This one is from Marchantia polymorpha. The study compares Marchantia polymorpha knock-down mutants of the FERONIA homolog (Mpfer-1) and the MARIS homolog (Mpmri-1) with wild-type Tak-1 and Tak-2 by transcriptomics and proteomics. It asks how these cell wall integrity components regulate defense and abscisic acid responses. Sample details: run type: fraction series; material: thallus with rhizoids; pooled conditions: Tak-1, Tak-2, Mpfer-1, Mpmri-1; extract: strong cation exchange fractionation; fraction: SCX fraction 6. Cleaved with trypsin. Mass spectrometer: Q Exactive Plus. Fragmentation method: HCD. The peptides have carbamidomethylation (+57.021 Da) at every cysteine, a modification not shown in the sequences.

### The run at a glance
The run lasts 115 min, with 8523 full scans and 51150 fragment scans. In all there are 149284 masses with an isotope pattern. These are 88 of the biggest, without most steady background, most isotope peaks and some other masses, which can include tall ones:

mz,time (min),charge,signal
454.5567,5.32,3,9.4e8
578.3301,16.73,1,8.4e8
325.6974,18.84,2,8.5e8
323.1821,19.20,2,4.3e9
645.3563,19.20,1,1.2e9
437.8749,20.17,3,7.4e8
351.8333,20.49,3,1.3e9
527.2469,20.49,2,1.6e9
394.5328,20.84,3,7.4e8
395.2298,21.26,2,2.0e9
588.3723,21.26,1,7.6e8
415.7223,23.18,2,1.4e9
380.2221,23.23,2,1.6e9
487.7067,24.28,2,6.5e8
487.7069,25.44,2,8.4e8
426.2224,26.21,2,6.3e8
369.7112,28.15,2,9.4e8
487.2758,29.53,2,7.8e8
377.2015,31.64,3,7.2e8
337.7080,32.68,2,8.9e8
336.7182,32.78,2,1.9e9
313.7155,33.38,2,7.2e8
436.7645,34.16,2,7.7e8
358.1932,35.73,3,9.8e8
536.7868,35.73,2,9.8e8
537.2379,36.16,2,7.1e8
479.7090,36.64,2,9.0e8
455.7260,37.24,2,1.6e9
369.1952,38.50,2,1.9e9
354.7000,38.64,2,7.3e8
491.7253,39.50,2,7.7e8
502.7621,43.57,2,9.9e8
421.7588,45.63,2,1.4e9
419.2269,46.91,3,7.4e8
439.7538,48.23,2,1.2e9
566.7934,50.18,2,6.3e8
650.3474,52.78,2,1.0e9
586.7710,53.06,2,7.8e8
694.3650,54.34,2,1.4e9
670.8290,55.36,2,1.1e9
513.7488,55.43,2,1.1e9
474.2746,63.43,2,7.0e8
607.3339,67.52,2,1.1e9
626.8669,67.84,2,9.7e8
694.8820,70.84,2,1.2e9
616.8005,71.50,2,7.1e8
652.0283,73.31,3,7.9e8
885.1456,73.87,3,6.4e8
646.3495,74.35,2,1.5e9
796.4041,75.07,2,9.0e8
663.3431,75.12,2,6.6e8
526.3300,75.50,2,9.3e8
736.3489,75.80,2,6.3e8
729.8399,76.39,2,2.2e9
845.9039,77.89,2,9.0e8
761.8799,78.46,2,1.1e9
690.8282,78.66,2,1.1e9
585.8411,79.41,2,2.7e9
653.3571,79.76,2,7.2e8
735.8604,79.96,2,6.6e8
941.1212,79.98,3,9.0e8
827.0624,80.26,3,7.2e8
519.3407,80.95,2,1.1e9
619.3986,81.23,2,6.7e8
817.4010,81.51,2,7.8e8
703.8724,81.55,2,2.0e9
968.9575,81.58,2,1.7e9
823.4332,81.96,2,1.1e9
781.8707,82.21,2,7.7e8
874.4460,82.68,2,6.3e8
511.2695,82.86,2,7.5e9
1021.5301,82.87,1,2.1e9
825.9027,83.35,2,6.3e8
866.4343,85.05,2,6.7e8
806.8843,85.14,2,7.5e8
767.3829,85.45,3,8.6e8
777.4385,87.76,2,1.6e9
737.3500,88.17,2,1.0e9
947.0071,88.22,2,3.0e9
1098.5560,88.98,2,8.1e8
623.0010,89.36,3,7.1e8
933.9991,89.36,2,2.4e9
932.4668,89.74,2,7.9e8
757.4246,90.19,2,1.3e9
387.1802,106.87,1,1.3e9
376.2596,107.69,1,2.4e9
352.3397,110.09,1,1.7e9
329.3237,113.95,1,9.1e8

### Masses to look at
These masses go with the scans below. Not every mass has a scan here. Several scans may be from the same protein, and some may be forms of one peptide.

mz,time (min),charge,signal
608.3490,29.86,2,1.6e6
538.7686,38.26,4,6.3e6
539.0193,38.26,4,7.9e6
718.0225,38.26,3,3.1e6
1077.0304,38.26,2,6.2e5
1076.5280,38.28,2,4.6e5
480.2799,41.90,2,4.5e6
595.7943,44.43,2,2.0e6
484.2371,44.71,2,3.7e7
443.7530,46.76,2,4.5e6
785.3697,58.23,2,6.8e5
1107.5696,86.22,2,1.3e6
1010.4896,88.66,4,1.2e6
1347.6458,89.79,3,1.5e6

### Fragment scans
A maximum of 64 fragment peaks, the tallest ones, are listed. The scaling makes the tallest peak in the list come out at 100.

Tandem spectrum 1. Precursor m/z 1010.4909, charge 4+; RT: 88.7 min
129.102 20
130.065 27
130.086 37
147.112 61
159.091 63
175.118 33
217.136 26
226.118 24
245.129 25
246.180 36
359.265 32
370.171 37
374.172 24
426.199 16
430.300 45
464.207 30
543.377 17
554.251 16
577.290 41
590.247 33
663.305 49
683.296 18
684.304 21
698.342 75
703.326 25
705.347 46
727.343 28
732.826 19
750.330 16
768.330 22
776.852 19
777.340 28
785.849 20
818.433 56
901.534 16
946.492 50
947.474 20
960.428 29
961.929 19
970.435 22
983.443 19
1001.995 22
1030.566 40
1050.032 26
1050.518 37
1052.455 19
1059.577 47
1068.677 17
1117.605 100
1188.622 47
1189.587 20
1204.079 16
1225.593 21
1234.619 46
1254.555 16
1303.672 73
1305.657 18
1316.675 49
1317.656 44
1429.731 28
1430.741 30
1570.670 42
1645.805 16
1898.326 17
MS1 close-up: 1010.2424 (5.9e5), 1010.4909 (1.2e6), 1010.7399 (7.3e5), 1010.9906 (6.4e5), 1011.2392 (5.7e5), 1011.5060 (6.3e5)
Candidate sequences:
  KGPADTQPSSNGNASSAPNGTPGAAEQELWSETQELALVK via the M+1 peak, highly likely, 90%
Explained peaks:
1117.605  y10+
698.342  b7+
1303.672  y11+
159.091  imm(W)
147.112  y1+
663.305  b14++
1234.619  y23++
430.300  y4+
1030.566  y9+
130.086  y1-NH3+
370.171  internal-SAPN
246.180  y2+
359.265  y3+
777.340  b17-NH3++
1050.032  y19++
226.118  b5-H2O++
970.435  b21++
1225.593  y23-H2O++
785.849  b17++
129.102  y1-H2O+
776.852  b17-H2O++
961.929  b21-NH3++
543.377  y5+
554.251  internal-PGAAEQ
750.330  b16++
901.534  y8+
426.199  internal-PGAAE
1254.555  b13+

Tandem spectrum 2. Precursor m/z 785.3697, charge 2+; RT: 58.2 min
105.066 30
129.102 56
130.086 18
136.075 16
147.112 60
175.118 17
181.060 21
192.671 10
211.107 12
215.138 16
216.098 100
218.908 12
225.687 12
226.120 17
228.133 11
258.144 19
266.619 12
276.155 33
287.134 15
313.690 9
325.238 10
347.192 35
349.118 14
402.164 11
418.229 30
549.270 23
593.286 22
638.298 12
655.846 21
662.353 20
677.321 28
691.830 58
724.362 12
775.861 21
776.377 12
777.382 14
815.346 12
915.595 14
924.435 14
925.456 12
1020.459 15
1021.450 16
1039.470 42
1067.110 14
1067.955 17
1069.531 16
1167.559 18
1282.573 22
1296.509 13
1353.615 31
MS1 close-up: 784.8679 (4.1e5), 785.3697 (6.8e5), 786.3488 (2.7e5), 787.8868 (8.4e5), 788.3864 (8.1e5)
Candidate sequences:
  SQADKDFDLMAAEK via the M+1 peak, almost certain, 99%
Explained peaks:
216.098  b2+
147.112  y1+
129.102  y1-H2O+
1039.470  y9+
347.192  y3+
276.155  y2+
1353.615  y12+
418.229  y4+
677.321  y12++
549.270  y5+
775.861  prec-H2O++
662.353  y6+
258.144  y2-H2O+
130.086  y1-NH3+
1167.559  y10+
1021.450  y9-H2O+
1020.459  b9+
287.134  b3+
924.435  y8+
777.382  y7+
402.164  b4+

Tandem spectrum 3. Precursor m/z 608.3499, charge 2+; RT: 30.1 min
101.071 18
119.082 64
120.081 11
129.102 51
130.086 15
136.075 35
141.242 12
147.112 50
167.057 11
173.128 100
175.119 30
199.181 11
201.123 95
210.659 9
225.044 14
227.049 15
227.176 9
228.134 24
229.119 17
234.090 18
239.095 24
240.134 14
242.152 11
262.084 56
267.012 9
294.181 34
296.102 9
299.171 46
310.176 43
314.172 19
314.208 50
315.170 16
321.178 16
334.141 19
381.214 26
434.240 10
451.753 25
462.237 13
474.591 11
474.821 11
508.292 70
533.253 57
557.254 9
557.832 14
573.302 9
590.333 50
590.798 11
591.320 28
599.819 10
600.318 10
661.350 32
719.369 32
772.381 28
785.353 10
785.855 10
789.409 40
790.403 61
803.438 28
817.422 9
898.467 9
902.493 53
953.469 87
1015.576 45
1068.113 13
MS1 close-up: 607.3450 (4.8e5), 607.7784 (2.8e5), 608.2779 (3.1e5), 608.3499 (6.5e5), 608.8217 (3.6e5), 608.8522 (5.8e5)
Candidate sequences:
  TVLLQKPDSSK, almost certain, 99%
Explained peaks:
173.128  a2+
201.123  b2+
508.292  y9++
533.253  y5+
902.493  y8+
129.102  y1-H2O+
147.112  y1+
314.208  b3+
1015.576  y9+
789.409  y7+
661.350  y6+
772.381  y7-NH3+
451.753  y8++
101.071  imm(Q)
321.178  y3+
130.086  y1-NH3+
557.832  y10++

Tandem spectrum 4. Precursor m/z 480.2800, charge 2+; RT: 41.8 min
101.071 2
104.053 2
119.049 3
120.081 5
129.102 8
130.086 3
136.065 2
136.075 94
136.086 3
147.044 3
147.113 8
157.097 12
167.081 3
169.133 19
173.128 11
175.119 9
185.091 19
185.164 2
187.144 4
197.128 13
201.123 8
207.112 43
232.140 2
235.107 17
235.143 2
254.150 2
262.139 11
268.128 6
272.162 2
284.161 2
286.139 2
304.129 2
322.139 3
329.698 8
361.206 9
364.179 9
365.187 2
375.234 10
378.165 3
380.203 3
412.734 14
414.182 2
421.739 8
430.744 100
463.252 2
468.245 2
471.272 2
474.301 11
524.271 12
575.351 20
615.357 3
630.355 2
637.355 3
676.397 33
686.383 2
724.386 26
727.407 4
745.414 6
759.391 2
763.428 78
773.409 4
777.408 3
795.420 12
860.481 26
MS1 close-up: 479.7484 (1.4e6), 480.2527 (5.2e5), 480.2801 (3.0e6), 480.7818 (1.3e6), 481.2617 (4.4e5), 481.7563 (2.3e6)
Candidate sequences:
  VPSTTVSLR, almost certain, 99%
Explained peaks:
430.744  y8++
763.428  y7+
676.397  y6+
860.481  y8+
575.351  y5+
169.133  a2+
185.091  internal-PS
197.128  b2+
157.097  internal-PS-CO
173.128  internal-TV-CO
474.301  y4+
375.234  y3+
175.119  y1+
201.123  internal-TV
421.739  y8-H2O++
329.698  y6-H2O++
268.128  internal-PST-H2O
745.414  y7-H2O+
167.081  internal-PS-H2O
468.245  b5-H2O+
286.139  internal-PST
471.272  prec-H2O++
284.161  b3+

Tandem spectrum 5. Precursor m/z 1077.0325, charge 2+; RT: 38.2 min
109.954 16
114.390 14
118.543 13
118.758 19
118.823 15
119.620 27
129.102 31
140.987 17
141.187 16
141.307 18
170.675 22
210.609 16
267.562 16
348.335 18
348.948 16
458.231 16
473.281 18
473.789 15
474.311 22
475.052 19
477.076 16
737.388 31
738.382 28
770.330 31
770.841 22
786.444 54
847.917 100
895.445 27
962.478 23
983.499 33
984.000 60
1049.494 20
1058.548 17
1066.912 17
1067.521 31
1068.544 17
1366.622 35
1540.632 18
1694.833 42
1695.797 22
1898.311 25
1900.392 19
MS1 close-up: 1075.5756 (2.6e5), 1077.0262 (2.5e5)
Candidate sequences:
  ADTGLPNGHVSSTEPGEEVKK via the M+1 peak, highly likely, 85%
Explained peaks:
847.917  y16++
984.000  y19++ iso1
786.444  y7+
1694.833  y16+
1366.622  b14+
983.499  y19++
1067.521  prec-H2O++
129.102  y1-H2O+
895.445  y17-H2O++
962.478  b10+
1049.494  b11+
458.231  b5+

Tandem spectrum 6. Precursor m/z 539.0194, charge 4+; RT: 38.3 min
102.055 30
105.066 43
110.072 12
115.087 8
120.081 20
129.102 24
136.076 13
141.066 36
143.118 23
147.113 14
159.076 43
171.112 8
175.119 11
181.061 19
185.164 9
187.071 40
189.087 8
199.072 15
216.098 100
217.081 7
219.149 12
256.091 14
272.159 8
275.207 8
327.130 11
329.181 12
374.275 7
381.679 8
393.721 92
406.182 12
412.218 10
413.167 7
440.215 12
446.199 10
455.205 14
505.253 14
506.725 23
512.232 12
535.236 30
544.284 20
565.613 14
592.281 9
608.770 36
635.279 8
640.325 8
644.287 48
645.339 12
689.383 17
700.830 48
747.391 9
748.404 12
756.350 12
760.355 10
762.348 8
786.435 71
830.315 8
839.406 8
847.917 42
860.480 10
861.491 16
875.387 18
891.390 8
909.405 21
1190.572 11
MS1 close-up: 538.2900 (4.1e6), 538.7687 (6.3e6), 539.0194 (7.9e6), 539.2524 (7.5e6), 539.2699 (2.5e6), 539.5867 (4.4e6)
Candidate sequences:
  ADTGLPNGHVSSTEPGEEVKK via the M+1 peak, highly likely, 90%
Explained peaks:
393.721  y7++
786.435  y7+
159.076  a2+
847.917  y16++
187.071  b2+
102.055  imm(E)
129.102  y1-H2O+
689.383  y6+
505.253  internal-PNGHV
147.113  y1+
565.613  y16+++
440.215  b5-H2O+
512.232  internal-PGEEV
406.182  internal-PNGH
110.072  imm(H)
327.130  b4-H2O+
592.281  internal-PNGHVS
275.207  y2+
272.159  internal-TGL
839.406  y16-NH3++
640.325  internal-PGEEVK
413.167  internal-EPGE
374.275  y3+

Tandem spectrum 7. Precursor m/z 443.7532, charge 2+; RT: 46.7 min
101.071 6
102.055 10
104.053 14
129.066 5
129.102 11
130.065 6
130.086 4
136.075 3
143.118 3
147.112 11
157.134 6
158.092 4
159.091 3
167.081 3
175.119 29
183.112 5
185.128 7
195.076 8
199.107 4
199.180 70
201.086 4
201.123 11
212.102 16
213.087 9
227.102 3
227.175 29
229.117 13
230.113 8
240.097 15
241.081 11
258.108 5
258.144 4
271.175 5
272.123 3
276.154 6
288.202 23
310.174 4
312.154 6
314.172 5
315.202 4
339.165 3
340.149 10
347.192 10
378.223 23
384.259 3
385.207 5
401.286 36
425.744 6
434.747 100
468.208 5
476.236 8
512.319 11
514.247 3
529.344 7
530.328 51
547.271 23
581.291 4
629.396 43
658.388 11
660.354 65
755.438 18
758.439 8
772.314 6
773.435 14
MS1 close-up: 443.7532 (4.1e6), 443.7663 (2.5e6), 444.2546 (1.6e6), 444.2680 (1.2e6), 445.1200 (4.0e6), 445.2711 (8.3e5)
Candidate sequences:
  QEVELLR, almost certain, 99%
Explained peaks:
434.747  prec-H2O++
530.328  y4+
629.396  y5+
401.286  y3+
175.119  y1+
288.202  y2+
240.097  b2-H2O+
229.117  internal-EV
512.319  y4-H2O+
201.123  internal-EV-CO
241.081  b2-NH3+
340.149  b3-NH3+
102.055  imm(E)
758.439  y6+
230.113  a2+
101.071  a1+
258.108  b2+
271.175  y2-NH3+
468.208  b4-H2O+
581.291  b5-H2O+
158.092  y1-NH3+
315.202  y5++
339.165  b3-H2O+
384.259  y3-NH3+
Apparently also in the isolation window: LLLAEAEK, charge 2, m/z 443.77; its peaks: y1+ 147.112, b2+ 227.175, y2+ 276.154, y3+ 347.192, y4+ 476.236, y5+ 547.271, y6+ 660.354, y7+ 773.435

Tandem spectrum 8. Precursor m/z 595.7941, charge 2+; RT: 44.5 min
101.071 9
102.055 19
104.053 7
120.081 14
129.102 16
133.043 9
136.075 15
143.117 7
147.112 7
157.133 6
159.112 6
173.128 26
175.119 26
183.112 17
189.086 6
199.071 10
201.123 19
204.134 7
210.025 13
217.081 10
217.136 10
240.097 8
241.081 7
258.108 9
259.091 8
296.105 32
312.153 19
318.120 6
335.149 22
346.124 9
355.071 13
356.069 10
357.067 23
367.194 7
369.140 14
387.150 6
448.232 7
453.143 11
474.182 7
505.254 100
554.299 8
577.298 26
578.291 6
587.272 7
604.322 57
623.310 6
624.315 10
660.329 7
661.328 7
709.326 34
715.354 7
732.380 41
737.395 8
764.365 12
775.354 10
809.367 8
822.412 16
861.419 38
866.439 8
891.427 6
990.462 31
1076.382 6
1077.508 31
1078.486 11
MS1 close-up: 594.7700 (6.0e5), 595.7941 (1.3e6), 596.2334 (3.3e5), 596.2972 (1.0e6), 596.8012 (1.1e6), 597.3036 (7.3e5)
Candidate sequences:
  LSEEQVGICR, almost certain, 99%
Explained peaks:
505.254  y4+
604.322  y5+
732.380  y6+
861.419  y7+
990.462  y8+
175.119  y1+
173.128  a2+
335.149  y2+
102.055  imm(E)
312.153  b3-H2O+
201.123  b2+
183.112  b2-H2O+
369.140  internal-EEQ-H2O
217.081  internal-SE
199.071  internal-SE-H2O
101.071  imm(Q)
133.043  imm(C(cam))
346.124  internal-SEE
258.108  internal-EQ
259.091  internal-EE
240.097  internal-EQ-H2O
448.232  y3+
715.354  y6-NH3+
241.081  internal-EE-H2O
587.272  b5+
474.182  internal-SEEQ
189.086  internal-SE-CO
318.120  y2-NH3+
387.150  internal-EEQ

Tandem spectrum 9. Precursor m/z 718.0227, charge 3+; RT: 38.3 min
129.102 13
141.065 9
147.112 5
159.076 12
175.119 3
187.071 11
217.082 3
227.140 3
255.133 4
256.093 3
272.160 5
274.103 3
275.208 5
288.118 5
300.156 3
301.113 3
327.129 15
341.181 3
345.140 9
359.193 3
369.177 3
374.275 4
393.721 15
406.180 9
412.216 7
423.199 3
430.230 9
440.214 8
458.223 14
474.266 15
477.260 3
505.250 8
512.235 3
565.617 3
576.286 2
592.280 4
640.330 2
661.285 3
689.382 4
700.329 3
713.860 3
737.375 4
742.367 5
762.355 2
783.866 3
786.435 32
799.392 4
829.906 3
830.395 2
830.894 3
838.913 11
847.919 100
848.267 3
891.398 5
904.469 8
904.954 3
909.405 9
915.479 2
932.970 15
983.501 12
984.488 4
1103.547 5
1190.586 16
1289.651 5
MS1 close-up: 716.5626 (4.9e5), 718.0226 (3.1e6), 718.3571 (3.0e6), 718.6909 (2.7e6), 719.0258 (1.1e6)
Candidate sequences:
  ADTGLPNGHVSSTEPGEEVKK, almost certain, 99%
Explained peaks:
847.919  y16++
786.435  y7+
1190.586  y11+
932.970  y18++
327.129  b4-H2O+
393.721  y7++
458.223  b5+
129.102  y1-H2O+
159.076  a2+
983.501  y19++
838.913  y16-H2O++
187.071  b2+
430.230  a5+
345.140  b4+
406.180  internal-PNGH
904.469  y17++
440.214  b5-H2O+
505.250  internal-PNGHV
272.160  internal-TGL
275.208  y2+
147.112  y1+
1103.547  y10+
742.367  y14++
1289.651  y12+
288.118  b3+
374.275  y3+
592.280  internal-PNGHVS
799.392  y15++
689.382  y6+
256.093  internal-DTG-H2O
512.235  internal-PGEEV
274.103  internal-DTG
217.082  internal-DT
423.199  b9-H2O++
713.860  y13++
915.479  y8+
640.330  internal-PGEEVK

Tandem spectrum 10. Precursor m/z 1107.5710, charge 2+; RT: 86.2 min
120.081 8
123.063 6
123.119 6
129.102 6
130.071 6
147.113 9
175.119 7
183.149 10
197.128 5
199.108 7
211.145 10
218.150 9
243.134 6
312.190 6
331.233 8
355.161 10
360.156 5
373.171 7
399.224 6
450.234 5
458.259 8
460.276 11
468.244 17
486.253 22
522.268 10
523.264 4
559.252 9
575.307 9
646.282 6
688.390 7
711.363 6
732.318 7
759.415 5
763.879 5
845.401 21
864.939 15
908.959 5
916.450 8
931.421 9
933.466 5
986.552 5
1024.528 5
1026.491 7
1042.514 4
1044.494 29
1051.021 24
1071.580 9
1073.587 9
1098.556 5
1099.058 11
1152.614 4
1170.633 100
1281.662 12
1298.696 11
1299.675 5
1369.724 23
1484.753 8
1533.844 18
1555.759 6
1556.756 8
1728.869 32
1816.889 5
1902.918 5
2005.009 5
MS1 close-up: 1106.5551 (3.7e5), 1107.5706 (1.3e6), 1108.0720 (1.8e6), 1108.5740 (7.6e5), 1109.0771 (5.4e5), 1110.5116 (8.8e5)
Candidate sequences:
  IPTSSPFDAQPSGGLALDELAK, almost certain, 99%
Explained peaks:
1170.633  y12+
1728.869  y17+
1044.494  b10+
1051.021  y21++
1369.724  y14+
486.253  b5+
845.401  b8+
468.244  b5-H2O+
864.939  y17++
1281.662  y13-NH3+
460.276  y4+
1099.058  prec-NH3++
1298.696  y13+
211.145  b2+
183.149  a2+
147.113  y1+
218.150  y2+
559.252  internal-PFDAQ
575.307  y5+
1073.587  y11+
916.450  b9+
331.233  y3+
1484.753  y15+
120.081  imm(F)
458.259  a5+
1026.491  b10-H2O+
199.108  internal-PT
373.171  internal-PTSS
688.390  y6+
399.224  b4+
129.102  y1-H2O+
312.190  b3+
243.134  internal-EL
1902.918  y19+
1098.556  prec-H2O++
986.552  y10+
360.156  internal-PFD
759.415  y7+
1042.514  y21-NH3++
1152.614  y12-H2O+

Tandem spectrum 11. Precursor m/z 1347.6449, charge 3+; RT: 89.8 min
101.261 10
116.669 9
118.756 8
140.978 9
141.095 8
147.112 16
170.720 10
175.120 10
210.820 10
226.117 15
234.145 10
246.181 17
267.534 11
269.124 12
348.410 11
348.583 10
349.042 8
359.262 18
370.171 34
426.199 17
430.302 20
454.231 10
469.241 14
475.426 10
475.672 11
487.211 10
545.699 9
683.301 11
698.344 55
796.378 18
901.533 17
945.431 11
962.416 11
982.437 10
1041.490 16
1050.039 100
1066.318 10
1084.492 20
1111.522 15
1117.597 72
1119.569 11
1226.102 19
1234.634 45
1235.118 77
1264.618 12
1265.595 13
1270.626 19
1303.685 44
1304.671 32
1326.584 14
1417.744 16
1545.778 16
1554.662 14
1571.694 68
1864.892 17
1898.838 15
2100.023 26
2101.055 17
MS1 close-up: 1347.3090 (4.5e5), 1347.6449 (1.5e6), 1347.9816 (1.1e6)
Candidate sequences:
  KGPADTQPSSN[Deamidated]GNASSAPNGTPGAAEQELWSETQELALVK via the M+2 peak, highly likely, 90%
Explained peaks:
1050.039  y19++
1117.597  y10+
1571.694  b17+
698.344  b7+
1234.634  y23++
1303.685  y11+
370.171  internal-SAPN
430.302  y4+
1084.492  b11+
1226.102  y23-NH3++
359.262  y3+
246.181  y2+
901.533  y8+
426.199  internal-PGAAE
147.112  y1+
226.117  b5-H2O++
1326.584  b14+
1554.662  b17-NH3+
469.241  b5+
269.124  internal-PNG
962.416  b21-NH3++

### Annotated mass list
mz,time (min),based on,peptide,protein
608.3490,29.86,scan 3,TVLLQKPDSSK,DnaJ homolog subfamily C member 2 (A0A176W0R4)
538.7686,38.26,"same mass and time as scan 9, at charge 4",ADTGLPNGHVSSTEPGEEVKK,DnaJ homolog subfamily C member 2 (A0A176W0R4)
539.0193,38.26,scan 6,ADTGLPNGHVSSTEPGEEVKK via the M+1 peak,DnaJ homolog subfamily C member 2 (A0A176W0R4)
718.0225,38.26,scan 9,ADTGLPNGHVSSTEPGEEVKK,DnaJ homolog subfamily C member 2 (A0A176W0R4)
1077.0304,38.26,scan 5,ADTGLPNGHVSSTEPGEEVKK via the M+1 peak,DnaJ homolog subfamily C member 2 (A0A176W0R4)
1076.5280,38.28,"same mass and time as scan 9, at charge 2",ADTGLPNGHVSSTEPGEEVKK,DnaJ homolog subfamily C member 2 (A0A176W0R4)
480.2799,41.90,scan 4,VPSTTVSLR,protein-tyrosine-phosphatase (A0AAF6BNT2)
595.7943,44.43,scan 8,LSEEQVGICR,protein-tyrosine-phosphatase (A0AAF6BNT2)
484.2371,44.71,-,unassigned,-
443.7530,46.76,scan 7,QEVELLR,DnaJ homolog subfamily C member 2 (A0A176W0R4)
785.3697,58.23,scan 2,SQADKDFDLMAAEK via the M+1 peak,protein-tyrosine-phosphatase (A0AAF6BNT2)
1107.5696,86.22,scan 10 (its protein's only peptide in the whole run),IPTSSPFDAQPSGGLALDELAK,CRM domain-containing protein (A0A176WH21) (rests on one peptide)
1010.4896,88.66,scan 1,KGPADTQPSSNGNASSAPNGTPGAAEQELWSETQELALVK via the M+1 peak,DnaJ homolog subfamily C member 2 (A0A176W0R4)
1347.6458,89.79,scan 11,KGPADTQPSSN[Deamidated]GNASSAPNGTPGAAEQELWSETQELALVK via the M+2 peak,DnaJ homolog subfamily C member 2 (A0A176W0R4)

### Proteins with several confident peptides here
- Scans 1, 3, 5, 6, 7, 9 and 11: 4 peptides of DnaJ homolog subfamily C member 2 (AXG93_641s1050, A0A176W0R4). These scans cover residues 532-552, 570-576, 612-622 and 690-729 of its 775 residues.
- Scans 2, 4 and 8: 3 peptides of protein-tyrosine-phosphatase (Mp_6g05440, A0AAF6BNT2). These scans cover residues 87-96, 107-120 and 288-296 of its 400 residues.